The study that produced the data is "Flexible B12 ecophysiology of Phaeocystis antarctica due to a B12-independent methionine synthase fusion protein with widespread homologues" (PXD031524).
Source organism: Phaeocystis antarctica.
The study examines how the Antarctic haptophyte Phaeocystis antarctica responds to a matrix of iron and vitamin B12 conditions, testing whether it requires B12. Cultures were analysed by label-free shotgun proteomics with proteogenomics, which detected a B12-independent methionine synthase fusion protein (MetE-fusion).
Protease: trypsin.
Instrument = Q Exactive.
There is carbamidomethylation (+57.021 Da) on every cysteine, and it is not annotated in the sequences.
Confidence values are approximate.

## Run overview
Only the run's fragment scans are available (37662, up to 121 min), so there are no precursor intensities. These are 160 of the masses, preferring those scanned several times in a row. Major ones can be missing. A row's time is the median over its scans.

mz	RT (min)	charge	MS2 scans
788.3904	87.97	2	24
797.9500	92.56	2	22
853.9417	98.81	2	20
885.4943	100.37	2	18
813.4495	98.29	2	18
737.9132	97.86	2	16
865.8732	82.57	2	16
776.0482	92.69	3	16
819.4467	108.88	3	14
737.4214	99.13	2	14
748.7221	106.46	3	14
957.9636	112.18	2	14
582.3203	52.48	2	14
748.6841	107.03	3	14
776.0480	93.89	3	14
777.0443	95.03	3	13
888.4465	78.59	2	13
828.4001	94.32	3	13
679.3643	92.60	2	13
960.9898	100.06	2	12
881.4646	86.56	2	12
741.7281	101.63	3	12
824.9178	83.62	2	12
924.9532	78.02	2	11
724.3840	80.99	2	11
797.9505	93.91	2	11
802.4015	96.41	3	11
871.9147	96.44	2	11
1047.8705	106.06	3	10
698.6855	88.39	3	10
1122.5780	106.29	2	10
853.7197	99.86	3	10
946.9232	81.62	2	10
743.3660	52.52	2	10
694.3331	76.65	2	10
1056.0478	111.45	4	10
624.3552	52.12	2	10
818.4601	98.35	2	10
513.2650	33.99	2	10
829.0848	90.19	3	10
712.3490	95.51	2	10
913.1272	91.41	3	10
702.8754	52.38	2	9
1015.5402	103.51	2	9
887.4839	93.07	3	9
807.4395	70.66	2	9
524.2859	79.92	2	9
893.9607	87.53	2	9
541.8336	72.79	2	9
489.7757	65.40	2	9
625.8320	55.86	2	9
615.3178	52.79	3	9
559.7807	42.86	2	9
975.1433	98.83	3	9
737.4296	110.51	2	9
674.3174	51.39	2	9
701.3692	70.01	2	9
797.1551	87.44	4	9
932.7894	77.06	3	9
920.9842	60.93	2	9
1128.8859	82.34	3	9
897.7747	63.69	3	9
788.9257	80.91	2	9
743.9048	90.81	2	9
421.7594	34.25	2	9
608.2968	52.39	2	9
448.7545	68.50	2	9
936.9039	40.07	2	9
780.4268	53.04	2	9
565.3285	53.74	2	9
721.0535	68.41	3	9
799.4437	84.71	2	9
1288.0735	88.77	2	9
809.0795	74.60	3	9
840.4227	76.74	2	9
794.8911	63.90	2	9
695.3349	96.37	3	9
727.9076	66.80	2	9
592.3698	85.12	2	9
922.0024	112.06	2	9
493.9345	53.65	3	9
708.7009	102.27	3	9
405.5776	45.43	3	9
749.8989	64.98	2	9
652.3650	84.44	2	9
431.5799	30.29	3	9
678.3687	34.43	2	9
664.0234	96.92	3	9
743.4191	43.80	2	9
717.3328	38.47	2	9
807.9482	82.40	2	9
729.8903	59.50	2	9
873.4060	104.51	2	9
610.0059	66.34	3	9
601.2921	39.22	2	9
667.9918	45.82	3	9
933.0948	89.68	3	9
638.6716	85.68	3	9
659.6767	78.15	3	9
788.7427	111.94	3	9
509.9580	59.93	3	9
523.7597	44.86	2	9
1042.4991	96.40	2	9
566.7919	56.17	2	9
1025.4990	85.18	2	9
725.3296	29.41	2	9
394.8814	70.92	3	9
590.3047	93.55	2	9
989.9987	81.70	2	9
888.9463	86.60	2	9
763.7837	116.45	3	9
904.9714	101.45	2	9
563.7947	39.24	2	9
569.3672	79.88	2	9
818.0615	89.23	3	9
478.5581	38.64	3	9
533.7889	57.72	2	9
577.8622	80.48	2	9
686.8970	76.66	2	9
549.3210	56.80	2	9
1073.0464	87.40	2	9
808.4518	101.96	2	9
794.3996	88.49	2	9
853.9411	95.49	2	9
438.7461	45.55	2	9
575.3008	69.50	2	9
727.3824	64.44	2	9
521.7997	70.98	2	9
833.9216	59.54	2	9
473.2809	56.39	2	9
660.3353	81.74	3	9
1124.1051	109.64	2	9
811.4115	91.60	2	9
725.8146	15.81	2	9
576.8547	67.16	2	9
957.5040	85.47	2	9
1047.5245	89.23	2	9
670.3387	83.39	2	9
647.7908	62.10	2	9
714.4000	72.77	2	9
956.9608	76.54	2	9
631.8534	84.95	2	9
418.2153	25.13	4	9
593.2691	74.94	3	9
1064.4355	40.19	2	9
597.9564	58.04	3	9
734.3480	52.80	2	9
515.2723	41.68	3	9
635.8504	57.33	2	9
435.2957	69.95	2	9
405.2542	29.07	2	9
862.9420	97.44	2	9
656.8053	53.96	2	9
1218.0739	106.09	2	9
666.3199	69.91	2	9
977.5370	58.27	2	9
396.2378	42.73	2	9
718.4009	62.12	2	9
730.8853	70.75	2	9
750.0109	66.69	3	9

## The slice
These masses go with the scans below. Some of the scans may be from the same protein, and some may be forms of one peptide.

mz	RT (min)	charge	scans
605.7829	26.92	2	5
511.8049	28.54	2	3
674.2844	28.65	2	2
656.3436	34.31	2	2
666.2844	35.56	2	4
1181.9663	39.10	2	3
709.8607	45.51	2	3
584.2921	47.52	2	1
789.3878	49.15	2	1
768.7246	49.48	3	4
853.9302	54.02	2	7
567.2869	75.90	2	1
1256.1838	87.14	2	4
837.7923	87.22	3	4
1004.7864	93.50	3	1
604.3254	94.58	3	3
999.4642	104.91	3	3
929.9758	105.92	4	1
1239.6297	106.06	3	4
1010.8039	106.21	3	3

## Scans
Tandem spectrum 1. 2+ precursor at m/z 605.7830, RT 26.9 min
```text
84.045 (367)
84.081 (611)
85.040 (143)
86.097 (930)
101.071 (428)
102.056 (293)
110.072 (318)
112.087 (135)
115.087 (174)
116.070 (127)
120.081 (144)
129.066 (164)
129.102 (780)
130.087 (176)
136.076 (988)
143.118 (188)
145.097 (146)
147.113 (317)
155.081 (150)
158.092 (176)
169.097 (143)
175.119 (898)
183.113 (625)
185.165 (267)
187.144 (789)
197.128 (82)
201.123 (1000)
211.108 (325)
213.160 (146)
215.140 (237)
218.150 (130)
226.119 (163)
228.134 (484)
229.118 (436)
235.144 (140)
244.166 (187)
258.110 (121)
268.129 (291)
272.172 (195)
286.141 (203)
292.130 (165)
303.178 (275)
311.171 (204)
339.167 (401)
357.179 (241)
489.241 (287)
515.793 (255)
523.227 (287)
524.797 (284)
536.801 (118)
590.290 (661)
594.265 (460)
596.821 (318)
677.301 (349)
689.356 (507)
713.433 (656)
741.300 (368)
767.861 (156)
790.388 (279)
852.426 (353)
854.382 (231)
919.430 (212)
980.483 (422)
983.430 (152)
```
Peak labels: 175.119 y1, 523.227 y4, 594.265 y5, 741.300 y6, 854.382 y7, 983.430 y8, 129.066 b2, 228.134 b3, 357.179 b4, 158.092 y1-NH3, 677.301 y6-CH4SO, 790.388 y7-CH4SO, 919.430 y8-CH4SO, 339.167 b4-H2O, 101.071 a2, 489.241 internal VEIM(ox), 84.045 Imm-E-H2O, 86.097 Imm-L/I, 102.056 Imm-E, 112.087 Imm-R-NH3
Peptide call: GAVEIM(ox)ASTCR
ID confidence: almost certain
Could also be: none

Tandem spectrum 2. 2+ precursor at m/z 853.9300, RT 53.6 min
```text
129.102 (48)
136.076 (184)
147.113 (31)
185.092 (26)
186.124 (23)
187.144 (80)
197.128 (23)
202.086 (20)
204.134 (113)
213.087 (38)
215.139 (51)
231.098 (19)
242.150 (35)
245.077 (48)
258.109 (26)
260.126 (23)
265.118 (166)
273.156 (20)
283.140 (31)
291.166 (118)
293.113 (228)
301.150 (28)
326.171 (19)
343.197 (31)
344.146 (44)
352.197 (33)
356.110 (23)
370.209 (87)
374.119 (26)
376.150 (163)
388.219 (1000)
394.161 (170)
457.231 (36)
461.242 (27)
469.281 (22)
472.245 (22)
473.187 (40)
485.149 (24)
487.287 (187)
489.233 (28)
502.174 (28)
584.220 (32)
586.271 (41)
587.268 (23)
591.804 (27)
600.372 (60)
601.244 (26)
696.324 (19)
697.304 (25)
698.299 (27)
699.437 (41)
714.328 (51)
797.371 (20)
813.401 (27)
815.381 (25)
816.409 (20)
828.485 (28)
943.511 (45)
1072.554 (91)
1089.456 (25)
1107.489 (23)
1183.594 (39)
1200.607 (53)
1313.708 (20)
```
Peak labels: 147.113 y1, 204.134 y2, 291.166 y3, 388.219 y4, 487.287 y5, 600.372 y6, 699.437 y7, 828.485 y8, 943.511 y9, 1072.554 y10, 1200.607 y11, 293.113 b2, 394.161 b3, 1107.489 b9, 129.102 y1-H2O, 186.124 y2-H2O, 273.156 y3-H2O, 370.209 y4-H2O, 469.281 y5-H2O, 1183.594 y11-NH3, 591.804 y11-H2O++, 376.150 b3-H2O, 489.233 b4-H2O, 265.118 a2, 185.092 internal PS, 187.144 internal TL-CO, 197.128 internal VP, 213.087 internal ET-H2O, 215.139 internal TL, 231.098 internal ET, 242.150 internal LQ, 245.077 internal ED, 258.109 internal QE, 343.197 internal TLQ, 344.146 internal DEV, 356.110 internal EDE-H2O, 374.119 internal EDE, 457.231 internal DEVI, 473.187 internal EDEV, 502.174 internal QEDE, 136.076 Imm-Y
Peptide call: YETLQEDEVIVPSGK
ID confidence: almost certain
Could also be: none

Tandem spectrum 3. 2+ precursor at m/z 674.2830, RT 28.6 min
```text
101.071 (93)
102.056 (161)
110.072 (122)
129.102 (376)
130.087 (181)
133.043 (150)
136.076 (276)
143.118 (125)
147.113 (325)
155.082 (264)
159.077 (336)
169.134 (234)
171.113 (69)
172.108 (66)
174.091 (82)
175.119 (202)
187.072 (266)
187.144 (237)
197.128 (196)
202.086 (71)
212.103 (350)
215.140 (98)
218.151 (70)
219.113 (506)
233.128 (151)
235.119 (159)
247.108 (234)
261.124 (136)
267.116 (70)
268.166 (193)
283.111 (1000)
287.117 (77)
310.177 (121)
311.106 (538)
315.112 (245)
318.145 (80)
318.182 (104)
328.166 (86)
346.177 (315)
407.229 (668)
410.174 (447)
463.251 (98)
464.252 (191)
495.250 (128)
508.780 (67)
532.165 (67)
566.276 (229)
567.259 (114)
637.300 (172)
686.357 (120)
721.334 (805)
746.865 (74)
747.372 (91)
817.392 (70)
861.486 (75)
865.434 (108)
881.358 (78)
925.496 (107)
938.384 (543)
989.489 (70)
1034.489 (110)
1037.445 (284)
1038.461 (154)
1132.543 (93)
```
Peak labels: 147.113 y1, 310.177 y2, 407.229 y3, 567.259 y4, 721.334 y6, 881.358 y7, 938.384 y8, 1037.445 y9, 311.106 b2, 410.174 b3, 129.102 y1-H2O, 130.087 y1-NH3, 247.108 b2-CH4SO, 346.177 b3-CH4SO, 283.111 a2, 155.082 internal PG, 233.128 internal PY-CO, 261.124 internal PY, 315.112 internal GCP, 133.043 Imm-C(cam), 136.076 Imm-Y
Peptide call: M(ox)YVGCPGCPYK
ID confidence: more likely than not
Could also be: none

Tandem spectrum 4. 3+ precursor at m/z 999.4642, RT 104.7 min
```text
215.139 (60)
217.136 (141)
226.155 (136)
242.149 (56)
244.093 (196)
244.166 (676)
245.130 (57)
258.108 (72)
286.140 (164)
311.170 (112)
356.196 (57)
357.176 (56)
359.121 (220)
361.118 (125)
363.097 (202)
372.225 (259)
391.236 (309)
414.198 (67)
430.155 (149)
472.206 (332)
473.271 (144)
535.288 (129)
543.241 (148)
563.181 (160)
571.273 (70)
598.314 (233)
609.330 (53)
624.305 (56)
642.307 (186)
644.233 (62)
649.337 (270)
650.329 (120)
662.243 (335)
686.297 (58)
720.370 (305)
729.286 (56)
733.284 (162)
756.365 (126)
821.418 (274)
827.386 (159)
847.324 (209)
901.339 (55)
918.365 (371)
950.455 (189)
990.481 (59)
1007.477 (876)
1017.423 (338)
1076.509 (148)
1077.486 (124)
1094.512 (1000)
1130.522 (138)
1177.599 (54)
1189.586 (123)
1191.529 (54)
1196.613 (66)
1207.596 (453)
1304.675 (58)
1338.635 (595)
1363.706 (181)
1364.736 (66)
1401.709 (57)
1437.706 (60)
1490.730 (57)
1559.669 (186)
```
Peak labels: 244.166 y2, 391.236 y3, 535.288 y5, 649.337 y6, 720.370 y7, 821.418 y8, 950.455 y9, 1007.477 y10, 1094.512 y11, 1207.596 y12, 1338.635 y13, 1437.706 y14, 990.481 y20++, 361.118 b3, 563.181 b5, 662.243 b6, 733.284 b7, 847.324 b8, 918.365 b9, 1017.423 b10, 1130.522 b11, 1559.669 b16, 226.155 y2-H2O, 1076.509 y11-H2O, 1077.486 y11-NH3, 1189.586 y12-H2O, 1490.730 y15-H2O, 644.233 b6-H2O, 901.339 b9-NH3, 217.136 internal ML-CO, 244.093 internal DGA, 245.130 internal ML, 258.108 internal ADA, 286.140 internal DVA, 356.196 internal VANA, 357.176 internal LDGA, 359.121 internal DGAD, 363.097 internal CSD
Peptide call: AECSDVANAVLDGADAVMLSGETANGSFPK
ID confidence: almost certain
Could also be: none

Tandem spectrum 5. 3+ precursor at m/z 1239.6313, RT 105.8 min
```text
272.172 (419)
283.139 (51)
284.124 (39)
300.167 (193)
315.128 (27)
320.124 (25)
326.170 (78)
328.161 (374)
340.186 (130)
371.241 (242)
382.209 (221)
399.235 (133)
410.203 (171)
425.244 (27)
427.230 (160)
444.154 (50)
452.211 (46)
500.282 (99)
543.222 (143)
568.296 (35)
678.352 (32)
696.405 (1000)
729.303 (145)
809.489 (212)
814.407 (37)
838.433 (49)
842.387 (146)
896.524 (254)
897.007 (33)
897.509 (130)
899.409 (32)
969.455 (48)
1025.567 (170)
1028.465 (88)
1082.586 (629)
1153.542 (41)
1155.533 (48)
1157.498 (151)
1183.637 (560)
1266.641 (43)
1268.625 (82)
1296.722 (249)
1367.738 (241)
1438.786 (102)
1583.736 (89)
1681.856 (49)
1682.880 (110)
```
Peak labels: 272.172 y2, 371.241 y3, 500.282 y4, 696.405 y6, 809.489 y7, 896.524 y8, 1025.567 y9, 1082.586 y10, 1183.637 y11, 1296.722 y12, 1367.738 y13, 1438.786 y14, 1681.856 y16, 328.161 b4, 427.230 b5, 969.455 b10, 1155.533 b11, 1268.625 b12, 1583.736 b15, 340.186 y6-NH3++, 410.203 b5-NH3, 300.167 a4, 399.235 a5, 284.124 internal PAD, 315.128 internal DQA, 326.170 internal PVE, 425.244 internal PVEV, 444.154 internal PADC, 543.222 internal PADCV, 568.296 internal PLEID, 729.303 internal PADCVW
Peptide call: GGNVVPADCVWLGEEPLEIDQAALTGESLPVEVPR
ID confidence: highly likely
Could also be: none

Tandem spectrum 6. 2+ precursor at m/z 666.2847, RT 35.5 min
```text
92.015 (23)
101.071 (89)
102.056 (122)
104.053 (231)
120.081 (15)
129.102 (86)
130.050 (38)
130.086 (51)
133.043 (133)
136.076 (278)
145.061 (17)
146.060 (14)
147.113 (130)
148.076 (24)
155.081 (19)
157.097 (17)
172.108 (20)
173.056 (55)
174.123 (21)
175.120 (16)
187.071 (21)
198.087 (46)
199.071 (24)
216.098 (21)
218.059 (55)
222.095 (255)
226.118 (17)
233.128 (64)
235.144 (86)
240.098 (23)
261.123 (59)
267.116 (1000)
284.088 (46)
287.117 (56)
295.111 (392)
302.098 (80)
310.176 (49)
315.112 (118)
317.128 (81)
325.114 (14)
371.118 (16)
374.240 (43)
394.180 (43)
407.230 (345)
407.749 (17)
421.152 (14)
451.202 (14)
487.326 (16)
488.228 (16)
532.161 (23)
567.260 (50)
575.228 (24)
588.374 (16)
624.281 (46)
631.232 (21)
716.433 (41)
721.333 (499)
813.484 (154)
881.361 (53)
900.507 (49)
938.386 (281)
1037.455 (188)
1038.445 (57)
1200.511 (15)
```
Peak labels: 147.113 y1, 310.176 y2, 407.230 y3, 567.260 y4, 624.281 y5, 721.333 y6, 881.361 y7, 938.386 y8, 1037.455 y9, 1200.511 y10, 295.111 b2, 394.180 b3, 451.202 b4, 129.102 y1-H2O, 130.086 y1-NH3, 267.116 a2, 155.081 internal PG, 157.097 internal VG, 218.059 internal GC, 233.128 internal PY-CO, 261.123 internal PY, 315.112 internal GCP, 317.128 internal VGC, 421.152 internal CPY, 575.228 internal PGCPY, 104.053 Imm-M, 133.043 Imm-C(cam), 136.076 Imm-Y
Peptide call: MYVGCPGCPYK
ID confidence: more likely than not
Could also be: none

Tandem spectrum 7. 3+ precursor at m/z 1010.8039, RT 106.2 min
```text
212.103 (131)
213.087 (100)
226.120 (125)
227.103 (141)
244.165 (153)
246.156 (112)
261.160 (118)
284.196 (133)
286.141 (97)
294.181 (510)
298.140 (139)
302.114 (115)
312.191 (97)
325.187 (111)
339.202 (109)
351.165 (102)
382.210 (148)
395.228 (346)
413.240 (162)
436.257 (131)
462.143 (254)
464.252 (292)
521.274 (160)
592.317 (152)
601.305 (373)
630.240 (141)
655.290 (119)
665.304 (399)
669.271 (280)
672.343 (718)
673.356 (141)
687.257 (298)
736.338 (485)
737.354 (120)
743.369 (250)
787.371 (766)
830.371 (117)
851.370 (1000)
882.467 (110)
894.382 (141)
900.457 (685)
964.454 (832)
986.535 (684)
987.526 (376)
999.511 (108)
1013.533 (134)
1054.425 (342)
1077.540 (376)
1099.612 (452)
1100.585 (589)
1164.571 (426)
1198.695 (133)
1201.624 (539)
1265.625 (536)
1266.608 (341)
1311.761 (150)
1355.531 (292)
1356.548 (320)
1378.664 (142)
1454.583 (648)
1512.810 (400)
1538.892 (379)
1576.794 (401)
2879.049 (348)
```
Peak labels: 246.156 y2, 665.304 y6, 736.338 y7, 851.370 y8, 964.454 y9, 1077.540 y10, 1164.571 y11, 1265.625 y12, 1576.794 y15, 261.160 b2, 669.271 b5, 894.382 b8, 1054.425 b9, 1355.531 b11, 1454.583 b12, 601.305 y6-CH4SO, 672.343 y7-CH4SO, 787.371 y8-CH4SO, 900.457 y9-CH4SO, 1013.533 y10-CH4SO, 1201.624 y12-CH4SO, 1512.810 y15-CH4SO, 226.120 internal GPA, 294.181 internal PTI-H2O, 312.191 internal PTI, 413.240 internal PTIT, 462.143 internal CWD
Peptide call: IFCTM(ox)GPACWDVPTITSLIDAGM(ox)NTAR
ID confidence: almost certain
Could also be: none

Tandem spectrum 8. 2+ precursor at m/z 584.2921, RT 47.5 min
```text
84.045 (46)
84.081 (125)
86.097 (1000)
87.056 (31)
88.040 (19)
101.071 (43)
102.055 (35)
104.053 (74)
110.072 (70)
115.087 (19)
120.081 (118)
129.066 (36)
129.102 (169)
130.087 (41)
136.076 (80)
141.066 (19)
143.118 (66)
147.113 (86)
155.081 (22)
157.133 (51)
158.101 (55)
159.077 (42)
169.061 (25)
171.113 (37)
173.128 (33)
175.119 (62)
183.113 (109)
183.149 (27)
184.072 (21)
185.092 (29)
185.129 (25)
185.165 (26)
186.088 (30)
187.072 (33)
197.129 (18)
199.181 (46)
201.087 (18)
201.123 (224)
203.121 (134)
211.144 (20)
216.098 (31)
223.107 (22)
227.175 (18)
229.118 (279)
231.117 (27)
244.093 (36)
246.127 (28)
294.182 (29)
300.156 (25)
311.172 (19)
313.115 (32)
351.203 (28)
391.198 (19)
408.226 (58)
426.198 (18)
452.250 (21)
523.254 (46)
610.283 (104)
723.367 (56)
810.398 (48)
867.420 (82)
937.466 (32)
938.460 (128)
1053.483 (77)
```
Peak labels: 147.113 y1, 351.203 y3, 452.250 y4, 937.466 y9, 231.117 b2, 129.102 y1-H2O, 130.087 y1-NH3, 203.121 a2, 84.045 Imm-E-H2O, 84.081 Imm-K-NH3, 88.040 Imm-D, 102.055 Imm-E, 104.053 Imm-M, 120.081 Imm-F
Peptide call: MVEAADVTFGK
ID confidence: highly likely
Could also be: none

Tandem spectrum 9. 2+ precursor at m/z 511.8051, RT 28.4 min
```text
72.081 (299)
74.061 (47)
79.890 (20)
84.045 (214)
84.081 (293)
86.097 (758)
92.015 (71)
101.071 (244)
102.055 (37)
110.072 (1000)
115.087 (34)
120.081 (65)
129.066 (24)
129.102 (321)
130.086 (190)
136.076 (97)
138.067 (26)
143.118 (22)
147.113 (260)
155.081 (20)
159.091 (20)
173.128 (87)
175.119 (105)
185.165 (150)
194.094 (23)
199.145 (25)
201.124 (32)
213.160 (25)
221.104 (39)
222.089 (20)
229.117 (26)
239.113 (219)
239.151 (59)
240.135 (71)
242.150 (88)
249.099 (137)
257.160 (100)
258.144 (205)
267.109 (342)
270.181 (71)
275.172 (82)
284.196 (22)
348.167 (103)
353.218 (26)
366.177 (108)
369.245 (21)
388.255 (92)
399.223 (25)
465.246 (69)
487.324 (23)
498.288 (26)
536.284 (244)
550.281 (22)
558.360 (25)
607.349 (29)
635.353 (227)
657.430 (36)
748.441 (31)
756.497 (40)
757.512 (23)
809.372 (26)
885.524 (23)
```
Peak labels: 147.113 y1, 275.172 y2, 388.255 y3, 487.324 y4, 558.360 y5, 657.430 y6, 756.497 y7, 267.109 b2, 366.177 b3, 465.246 b4, 536.284 b5, 635.353 b6, 748.441 b7, 129.102 y1-H2O, 130.086 y1-NH3, 257.160 y2-H2O, 258.144 y2-NH3, 249.099 b2-H2O, 348.167 b3-H2O, 239.113 a2, 185.165 internal VL-CO, 199.145 internal VV, 201.124 internal EV-CO, 213.160 internal VL, 229.117 internal EV, 242.150 internal LQ, 270.181 internal VVA, 284.196 internal AVL, 399.223 internal EVVA, 72.081 Imm-V, 84.045 Imm-E-H2O, 84.081 Imm-K-NH3, 86.097 Imm-L/I, 101.071 Imm-Q, 102.055 Imm-E, 110.072 Imm-H
Peptide call: HEVVAVLQK
ID confidence: almost certain
Could also be: none

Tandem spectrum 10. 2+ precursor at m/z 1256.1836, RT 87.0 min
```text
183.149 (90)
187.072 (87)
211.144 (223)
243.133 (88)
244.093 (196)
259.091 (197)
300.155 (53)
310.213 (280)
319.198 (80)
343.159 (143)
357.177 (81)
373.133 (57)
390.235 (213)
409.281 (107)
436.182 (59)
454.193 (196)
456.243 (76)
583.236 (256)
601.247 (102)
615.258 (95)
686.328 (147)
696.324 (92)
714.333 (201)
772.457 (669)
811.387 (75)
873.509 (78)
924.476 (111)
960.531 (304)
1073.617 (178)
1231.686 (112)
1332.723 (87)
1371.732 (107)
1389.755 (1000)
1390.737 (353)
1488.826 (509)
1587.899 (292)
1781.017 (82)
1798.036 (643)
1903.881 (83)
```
Peak labels: 319.198 y3, 390.235 y4, 772.457 y8, 873.509 y9, 960.531 y10, 1073.617 y11, 1231.686 y13, 1332.723 y14, 1389.755 y15, 1488.826 y16, 1587.899 y17, 1798.036 y19, 259.091 b2, 601.247 b6, 714.333 b7, 811.387 b8, 924.476 b9, 1371.732 y15-H2O, 1781.017 y19-NH3, 454.193 b5-H2O, 583.236 b6-H2O, 696.324 b7-H2O, 183.149 internal LP-CO, 187.072 internal GE, 211.144 internal LP, 243.133 internal EL, 244.093 internal GGE, 300.155 internal GEL, 310.213 internal PIV, 343.159 internal EVGG, 357.177 internal GGEL, 409.281 internal PIVV
Peptide call: EEVGGELPIVVGTGTISTPATIAATK
ID confidence: almost certain
Could also be: none

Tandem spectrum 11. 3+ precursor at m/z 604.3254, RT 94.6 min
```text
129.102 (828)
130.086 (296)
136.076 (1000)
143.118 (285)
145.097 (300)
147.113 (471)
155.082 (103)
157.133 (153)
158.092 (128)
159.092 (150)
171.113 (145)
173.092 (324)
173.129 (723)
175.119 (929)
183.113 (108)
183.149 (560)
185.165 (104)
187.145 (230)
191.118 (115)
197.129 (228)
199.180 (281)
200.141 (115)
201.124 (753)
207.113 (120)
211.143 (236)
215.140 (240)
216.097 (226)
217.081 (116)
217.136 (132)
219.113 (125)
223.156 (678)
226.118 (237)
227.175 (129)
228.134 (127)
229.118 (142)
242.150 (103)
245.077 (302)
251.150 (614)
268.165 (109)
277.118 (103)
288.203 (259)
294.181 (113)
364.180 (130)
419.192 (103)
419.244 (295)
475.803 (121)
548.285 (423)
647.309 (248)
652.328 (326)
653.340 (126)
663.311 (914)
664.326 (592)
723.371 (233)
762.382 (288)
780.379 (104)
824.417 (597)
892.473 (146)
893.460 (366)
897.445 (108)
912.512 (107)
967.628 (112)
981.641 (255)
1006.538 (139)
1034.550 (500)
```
Peak labels: 147.113 y1, 652.328 y6, 723.371 y7, 824.417 y8, 1034.550 y10, 173.092 b2, 664.326 b6, 129.102 y1-H2O, 130.086 y1-NH3, 200.141 y2-H2O, 201.124 y2-NH3, 155.082 b2-H2O, 419.192 b4-H2O, 647.309 b6-NH3, 145.097 a2, 136.076 Imm-Y
Peptide call: TAYTNILPITAFEASAK
ID confidence: highly likely
Could also be: none

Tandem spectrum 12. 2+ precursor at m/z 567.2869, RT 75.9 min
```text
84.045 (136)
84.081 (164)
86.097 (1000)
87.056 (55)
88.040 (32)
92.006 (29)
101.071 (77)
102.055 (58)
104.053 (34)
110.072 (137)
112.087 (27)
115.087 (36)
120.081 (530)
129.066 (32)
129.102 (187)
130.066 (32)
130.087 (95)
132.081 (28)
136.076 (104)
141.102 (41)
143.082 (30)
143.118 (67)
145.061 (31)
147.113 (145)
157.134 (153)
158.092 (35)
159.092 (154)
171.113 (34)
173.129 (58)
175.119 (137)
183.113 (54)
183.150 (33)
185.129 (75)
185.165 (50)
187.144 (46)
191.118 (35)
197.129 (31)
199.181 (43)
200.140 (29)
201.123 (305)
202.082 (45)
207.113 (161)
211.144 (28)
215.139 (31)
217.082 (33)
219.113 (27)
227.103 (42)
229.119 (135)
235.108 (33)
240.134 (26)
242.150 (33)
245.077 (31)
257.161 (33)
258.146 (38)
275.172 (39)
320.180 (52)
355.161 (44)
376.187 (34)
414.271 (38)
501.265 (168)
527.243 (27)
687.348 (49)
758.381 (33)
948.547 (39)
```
Peak labels: 147.113 y1, 275.172 y2, 501.265 y4, 687.348 y5, 758.381 y6, 229.119 b2, 376.187 b3, 129.102 y1-H2O, 130.087 y1-NH3, 257.161 y2-H2O, 258.146 y2-NH3, 88.040 a1, 201.123 a2, 191.118 internal FA-CO, 219.113 internal FA, 227.103 internal PE, 355.161 internal PEQ, 84.045 Imm-E-H2O, 84.081 Imm-K-NH3, 86.097 Imm-L/I, 101.071 Imm-Q, 102.055 Imm-E, 120.081 Imm-F, 159.092 Imm-W
Peptide call: DLFAWPEQK
ID confidence: almost certain
Could also be: none

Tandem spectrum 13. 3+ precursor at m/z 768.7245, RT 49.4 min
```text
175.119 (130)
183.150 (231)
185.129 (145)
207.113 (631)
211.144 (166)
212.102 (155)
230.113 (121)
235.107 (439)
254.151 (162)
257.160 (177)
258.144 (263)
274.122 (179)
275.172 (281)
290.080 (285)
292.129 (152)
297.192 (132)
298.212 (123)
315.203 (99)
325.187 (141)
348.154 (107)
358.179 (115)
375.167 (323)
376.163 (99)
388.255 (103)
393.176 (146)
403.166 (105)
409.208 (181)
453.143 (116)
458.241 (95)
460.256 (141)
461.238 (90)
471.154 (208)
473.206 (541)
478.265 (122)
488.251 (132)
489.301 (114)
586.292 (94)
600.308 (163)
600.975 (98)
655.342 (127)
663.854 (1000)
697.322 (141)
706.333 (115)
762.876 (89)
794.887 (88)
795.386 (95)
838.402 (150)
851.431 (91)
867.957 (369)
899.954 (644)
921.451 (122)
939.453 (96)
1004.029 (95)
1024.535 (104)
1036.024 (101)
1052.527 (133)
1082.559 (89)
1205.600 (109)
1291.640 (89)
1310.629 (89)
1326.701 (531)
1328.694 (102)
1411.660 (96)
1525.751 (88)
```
Peak labels: 275.172 y2, 388.255 y3, 489.301 y4, 1326.701 y12, 663.854 y12++, 794.887 y14++, 851.431 y15++, 899.954 y16++, 235.107 b2, 292.129 b3, 393.176 b4, 257.160 y2-H2O, 258.144 y2-NH3, 655.342 y12-NH3++, 867.957 y16-CH4SO++, 274.122 b3-H2O, 375.167 b4-H2O, 488.251 b5-H2O, 207.113 a2, 183.150 internal LP-CO, 211.144 internal LP, 212.102 internal AGT-H2O, 230.113 internal AGT, 358.179 internal PIM(ox), 473.206 internal PIM(ox)D, 795.386 y14++ isotope
Peptide call: YAGTLPIM(ox)DPPRADTAETIQK
ID confidence: almost certain
Could also be: none

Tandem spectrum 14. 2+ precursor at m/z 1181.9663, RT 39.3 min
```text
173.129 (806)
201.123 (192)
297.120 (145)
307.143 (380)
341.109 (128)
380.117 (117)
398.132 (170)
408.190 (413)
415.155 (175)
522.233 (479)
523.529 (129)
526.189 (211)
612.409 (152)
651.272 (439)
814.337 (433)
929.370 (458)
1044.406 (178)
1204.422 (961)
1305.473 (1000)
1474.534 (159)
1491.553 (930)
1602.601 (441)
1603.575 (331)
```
Peak labels: 307.143 y2, 408.190 y3, 522.233 y4, 651.272 y5, 814.337 y6, 929.370 y7, 1044.406 y8, 1204.422 y9, 1305.473 y10, 1491.553 y11, 201.123 b2, 1474.534 y11-NH3, 1602.601 y12-NH3, 173.129 a2
Peptide call: TVEGDGGQQWTCDDYENTCK
ID confidence: almost certain
Could also be: none

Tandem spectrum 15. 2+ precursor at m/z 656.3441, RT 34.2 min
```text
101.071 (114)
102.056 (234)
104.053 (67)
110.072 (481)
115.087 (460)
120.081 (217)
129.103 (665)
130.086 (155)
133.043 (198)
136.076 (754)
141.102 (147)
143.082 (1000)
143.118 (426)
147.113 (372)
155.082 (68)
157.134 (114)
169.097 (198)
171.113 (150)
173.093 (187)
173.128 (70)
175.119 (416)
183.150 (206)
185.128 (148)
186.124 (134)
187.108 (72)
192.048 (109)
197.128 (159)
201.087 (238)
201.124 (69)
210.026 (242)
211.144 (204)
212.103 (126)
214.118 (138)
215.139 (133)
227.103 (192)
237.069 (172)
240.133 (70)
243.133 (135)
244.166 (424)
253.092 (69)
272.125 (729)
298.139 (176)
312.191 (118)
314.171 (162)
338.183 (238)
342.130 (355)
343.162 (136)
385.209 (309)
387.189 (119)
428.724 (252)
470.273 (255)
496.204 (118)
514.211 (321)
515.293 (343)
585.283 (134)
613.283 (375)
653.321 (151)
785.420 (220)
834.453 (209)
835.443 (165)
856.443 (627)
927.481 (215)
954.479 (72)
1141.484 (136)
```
Peak labels: 147.113 y1, 244.166 y2, 856.443 y8, 428.724 y8++, 927.481 y9, 143.082 b2, 272.125 b3, 385.209 b4, 129.103 y1-H2O, 130.086 y1-NH3, 115.087 a2, 298.139 internal APE, 314.171 internal AEL, 342.130 internal PED, 387.189 internal DTAV, 514.211 internal PEDTA, 613.283 internal PEDTAV, 102.056 Imm-E
Peptide call: AAELAPEDTAVPK
ID confidence: almost certain
Could also be: none

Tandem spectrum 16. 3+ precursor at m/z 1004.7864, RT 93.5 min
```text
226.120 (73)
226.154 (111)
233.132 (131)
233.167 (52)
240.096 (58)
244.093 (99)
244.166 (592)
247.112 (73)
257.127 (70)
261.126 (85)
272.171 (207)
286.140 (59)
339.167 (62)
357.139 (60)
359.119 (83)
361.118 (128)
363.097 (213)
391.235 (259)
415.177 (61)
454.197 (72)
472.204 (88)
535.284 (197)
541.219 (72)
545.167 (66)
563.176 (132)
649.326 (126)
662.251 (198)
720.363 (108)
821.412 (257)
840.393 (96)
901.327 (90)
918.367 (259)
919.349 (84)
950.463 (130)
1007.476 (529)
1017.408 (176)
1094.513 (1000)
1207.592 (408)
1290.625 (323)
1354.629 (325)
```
Compared with scan 4, this peptide measures about 15.97 Da heavier. Recurring here: scan 4's y5, y6, y7, y8, y9, y10, y11 and y12. Shifted by that mass: scan 4's y13 to 1354.629.
Peak labels: 244.166 y2, 391.235 y3, 535.284 y5, 649.326 y6, 720.363 y7, 821.412 y8, 950.463 y9, 1007.476 y10, 1094.513 y11, 1207.592 y12, 1354.629 y13, 361.118 b3, 563.176 b5, 662.251 b6, 918.367 b9, 226.154 y2-H2O, 1290.625 y13-CH4SO, 545.167 b5-H2O, 901.327 b9-NH3, 233.132 internal M(ox)L-CO, 244.093 internal DGA, 247.112 internal VM(ox), 257.127 internal ANA, 261.126 internal M(ox)L, 286.140 internal DVA, 359.119 internal DGAD, 363.097 internal CSD
Peptide call: AECSDVANAVLDGADAVM(ox)LSGETANGSFPK
ID confidence: highly likely
Could also be: none

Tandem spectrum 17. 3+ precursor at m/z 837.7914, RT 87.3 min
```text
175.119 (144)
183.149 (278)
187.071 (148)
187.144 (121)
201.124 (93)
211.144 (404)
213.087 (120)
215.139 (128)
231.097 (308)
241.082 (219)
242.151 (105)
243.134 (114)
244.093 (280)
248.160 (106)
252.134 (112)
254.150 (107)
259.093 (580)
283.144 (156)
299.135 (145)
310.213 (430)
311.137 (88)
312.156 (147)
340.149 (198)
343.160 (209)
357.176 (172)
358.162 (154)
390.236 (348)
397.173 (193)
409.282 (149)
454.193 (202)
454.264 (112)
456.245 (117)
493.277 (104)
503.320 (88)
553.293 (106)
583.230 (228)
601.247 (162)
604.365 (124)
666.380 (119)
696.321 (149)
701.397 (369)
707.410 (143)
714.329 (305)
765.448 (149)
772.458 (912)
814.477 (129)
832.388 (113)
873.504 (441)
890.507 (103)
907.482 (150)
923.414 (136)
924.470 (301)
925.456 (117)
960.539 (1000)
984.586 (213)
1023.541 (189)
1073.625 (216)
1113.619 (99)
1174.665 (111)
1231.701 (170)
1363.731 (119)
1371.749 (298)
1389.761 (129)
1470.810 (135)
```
Same neutral mass as scan 10, in a different charge state and at about the same time. The peaks in common include that scan's b9, y4, y8, y9, y10, y11, y13 and y15.
Peak labels: 248.160 y2, 390.236 y4, 503.320 y5, 604.365 y6, 772.458 y8, 873.504 y9, 960.539 y10, 1073.625 y11, 1174.665 y12, 1231.701 y13, 1389.761 y15, 259.093 b2, 358.162 b3, 601.247 b6, 714.329 b7, 924.470 b9, 1023.541 b10, 1371.749 y15-H2O, 1470.810 y16-H2O, 890.507 y19-H2O++, 241.082 b2-H2O, 340.149 b3-H2O, 397.173 b4-H2O, 454.193 b5-H2O, 583.230 b6-H2O, 696.321 b7-H2O, 231.097 a2, 183.149 internal LP-CO, 187.071 internal GE, 187.144 internal TI-CO, 201.124 internal IS, 211.144 internal LP, 215.139 internal TI, 243.134 internal EL, 244.093 internal GGE, 310.213 internal PIV, 343.160 internal EVGG, 357.176 internal GGEL, 409.282 internal PIVV, 454.264 internal PATIA
Peptide call: EEVGGELPIVVGTGTISTPATIAATK
ID confidence: almost certain
Could also be: none

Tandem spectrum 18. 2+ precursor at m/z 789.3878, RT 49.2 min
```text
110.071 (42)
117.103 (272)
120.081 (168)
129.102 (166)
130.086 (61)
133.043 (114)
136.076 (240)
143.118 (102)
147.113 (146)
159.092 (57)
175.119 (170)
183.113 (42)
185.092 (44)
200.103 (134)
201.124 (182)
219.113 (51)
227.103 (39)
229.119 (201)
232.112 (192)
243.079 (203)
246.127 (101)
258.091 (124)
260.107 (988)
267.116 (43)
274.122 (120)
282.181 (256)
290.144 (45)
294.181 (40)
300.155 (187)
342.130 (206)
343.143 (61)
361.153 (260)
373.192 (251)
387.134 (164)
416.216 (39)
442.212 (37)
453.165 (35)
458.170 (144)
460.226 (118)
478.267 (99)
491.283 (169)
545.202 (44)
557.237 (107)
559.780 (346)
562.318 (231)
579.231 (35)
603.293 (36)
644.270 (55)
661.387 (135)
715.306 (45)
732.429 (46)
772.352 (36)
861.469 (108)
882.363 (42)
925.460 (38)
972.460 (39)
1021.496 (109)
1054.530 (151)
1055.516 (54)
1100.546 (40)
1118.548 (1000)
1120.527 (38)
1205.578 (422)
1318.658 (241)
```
Peak labels: 147.113 y1, 491.283 y5, 562.318 y6, 661.387 y7, 732.429 y8, 861.469 y9, 1021.496 y10, 1118.548 y11, 559.780 y11++, 1205.578 y12, 603.293 y12++, 1318.658 y13, 260.107 b2, 373.192 b3, 460.226 b4, 129.102 y1-H2O, 130.086 y1-NH3, 1100.546 y11-H2O, 442.212 b4-H2O, 232.112 a2, 183.113 internal LS-H2O, 185.092 internal SP, 201.124 internal LS, 246.127 internal CL-CO, 258.091 internal PC, 274.122 internal CL, 300.155 internal EAV, 343.143 internal CLS-H2O, 361.153 internal CLS, 387.134 internal PCE, 458.170 internal PCEA, 557.237 internal PCEAV, 133.043 Imm-C(cam)
Peptide call: VCLSPCEAVASSAVK
ID confidence: almost certain
Could also be: none

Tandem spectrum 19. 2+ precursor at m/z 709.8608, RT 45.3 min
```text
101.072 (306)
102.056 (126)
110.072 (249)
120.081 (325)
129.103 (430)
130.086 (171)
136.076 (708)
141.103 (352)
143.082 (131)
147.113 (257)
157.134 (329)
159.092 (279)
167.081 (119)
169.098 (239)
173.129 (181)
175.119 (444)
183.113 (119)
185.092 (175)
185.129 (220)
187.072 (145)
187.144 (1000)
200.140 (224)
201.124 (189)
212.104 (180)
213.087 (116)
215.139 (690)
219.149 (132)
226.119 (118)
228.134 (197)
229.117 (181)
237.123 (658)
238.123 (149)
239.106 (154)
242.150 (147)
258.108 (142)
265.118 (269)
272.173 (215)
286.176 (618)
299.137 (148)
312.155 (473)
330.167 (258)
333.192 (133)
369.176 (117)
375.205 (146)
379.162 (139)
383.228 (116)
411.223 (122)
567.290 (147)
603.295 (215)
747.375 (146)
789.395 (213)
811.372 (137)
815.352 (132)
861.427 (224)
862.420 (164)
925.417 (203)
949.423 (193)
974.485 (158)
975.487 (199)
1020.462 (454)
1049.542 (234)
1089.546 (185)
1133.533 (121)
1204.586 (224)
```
Peak labels: 147.113 y1, 375.205 y3, 603.295 y6, 789.395 y8, 949.423 y9, 1020.462 y10, 1133.533 y11, 1204.586 y12, 215.139 b2, 286.176 b3, 129.103 y1-H2O, 130.086 y1-NH3, 187.144 a2, 212.104 internal GGP
Peptide call: TIAIACSVNGGPMK
ID confidence: almost certain
Could also be: none

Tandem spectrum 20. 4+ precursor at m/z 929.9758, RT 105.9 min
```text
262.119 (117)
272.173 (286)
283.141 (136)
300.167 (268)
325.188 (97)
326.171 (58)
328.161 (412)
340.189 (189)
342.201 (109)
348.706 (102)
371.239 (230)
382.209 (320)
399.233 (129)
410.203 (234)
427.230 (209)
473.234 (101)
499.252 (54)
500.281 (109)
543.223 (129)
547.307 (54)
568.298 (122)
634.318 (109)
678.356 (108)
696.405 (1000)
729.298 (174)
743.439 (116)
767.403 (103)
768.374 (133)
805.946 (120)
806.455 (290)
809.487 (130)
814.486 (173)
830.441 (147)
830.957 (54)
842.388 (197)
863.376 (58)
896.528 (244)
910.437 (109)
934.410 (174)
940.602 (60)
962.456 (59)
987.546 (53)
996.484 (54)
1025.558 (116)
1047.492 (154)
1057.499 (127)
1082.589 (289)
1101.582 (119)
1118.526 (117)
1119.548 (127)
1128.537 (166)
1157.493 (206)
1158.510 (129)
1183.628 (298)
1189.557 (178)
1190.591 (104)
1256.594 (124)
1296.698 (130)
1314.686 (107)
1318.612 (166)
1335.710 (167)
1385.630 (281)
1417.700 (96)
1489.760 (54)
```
The same neutral mass as scan 5, at another charge and at about the same time. Recurring here: that scan's y4, y6, y7, y8, y9, y10, y11 and y12.
Peak labels: 272.173 y2, 371.239 y3, 500.281 y4, 696.405 y6, 348.706 y6++, 809.487 y7, 896.528 y8, 1025.558 y9, 1082.589 y10, 1183.628 y11, 1296.698 y12, 328.161 b4, 427.230 b5, 340.189 y6-NH3++, 410.203 b5-NH3, 300.167 a4, 399.233 a5, 326.171 internal PVE, 543.223 internal PADCV, 568.298 internal PLEID, 729.298 internal PADCVW
Peptide call: GGNVVPADCVWLGEEPLEIDQAALTGESLPVEVPR
ID confidence: highly likely
Could also be: none

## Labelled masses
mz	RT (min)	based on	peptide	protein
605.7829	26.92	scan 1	GAVEIM(ox)ASTCR	Pyruvate kinase (A0A7S0EFE3)
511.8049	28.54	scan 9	HEVVAVLQK	Plasma membrane ATPase (A0A7S0I0Q1)
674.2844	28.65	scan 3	M(ox)YVGCPGCPYK (uncertain)	-
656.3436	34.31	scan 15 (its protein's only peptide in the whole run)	AAELAPEDTAVPK	peptidylprolyl isomerase (A0A7S0HG83) (rests on one peptide)
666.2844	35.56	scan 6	MYVGCPGCPYK (uncertain)	-
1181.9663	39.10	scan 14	TVEGDGGQQWTCDDYENTCK	Plasma membrane ATPase (A0A7S0I0Q1)
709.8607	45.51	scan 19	TIAIACSVNGGPMK	Plasma membrane ATPase (A0A7S0I0Q1)
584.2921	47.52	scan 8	MVEAADVTFGK	Plasma membrane ATPase (A0A7S0I0Q1)
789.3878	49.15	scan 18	VCLSPCEAVASSAVK	Pyruvate kinase (A0A7S0EFE3)
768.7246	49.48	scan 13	YAGTLPIM(ox)DPPRADTAETIQK	Plasma membrane ATPase (A0A7S0I0Q1)
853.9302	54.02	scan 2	YETLQEDEVIVPSGK	Plasma membrane ATPase (A0A7S0I0Q1)
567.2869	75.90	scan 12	DLFAWPEQK	Peptidase M1 leukotriene A4 hydrolase/aminopeptidase C-terminal domain-containing protein (A0A7S0DVZ4)
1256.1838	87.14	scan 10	EEVGGELPIVVGTGTISTPATIAATK	4-hydroxy-tetrahydrodipicolinate synthase (A0A7S0ES80)
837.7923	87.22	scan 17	EEVGGELPIVVGTGTISTPATIAATK	4-hydroxy-tetrahydrodipicolinate synthase (A0A7S0ES80)
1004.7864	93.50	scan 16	AECSDVANAVLDGADAVM(ox)LSGETANGSFPK	Pyruvate kinase (A0A7S0EFE3)
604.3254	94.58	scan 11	TAYTNILPITAFEASAK	Pyruvate kinase (A0A7S0EFE3)
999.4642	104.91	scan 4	AECSDVANAVLDGADAVMLSGETANGSFPK	Pyruvate kinase (A0A7S0EFE3)
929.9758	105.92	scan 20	GGNVVPADCVWLGEEPLEIDQAALTGESLPVEVPR	Plasma membrane ATPase (A0A7S0I0Q1)
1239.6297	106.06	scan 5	GGNVVPADCVWLGEEPLEIDQAALTGESLPVEVPR	Plasma membrane ATPase (A0A7S0I0Q1)
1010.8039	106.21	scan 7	IFCTM(ox)GPACWDVPTITSLIDAGM(ox)NTAR	Pyruvate kinase (A0A7S0EFE3)

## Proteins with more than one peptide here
- Scans 1, 4, 7, 11, 16 and 18: 5 peptides of Pyruvate kinase (PANT1444_LOCUS8040, A0A7S0EFE3). These scans cover residues 9-35, 299-339, 368-382 and 495-511 of its 519 residues.
- Scans 2, 5, 8, 9, 13, 14, 19 and 20: 7 peptides of Plasma membrane ATPase (PANT1444_LOCUS19068, A0A7S0I0Q1). These scans cover residues 11-25, 145-179, 442-472, 477-511 and 575-583 of its 894 residues.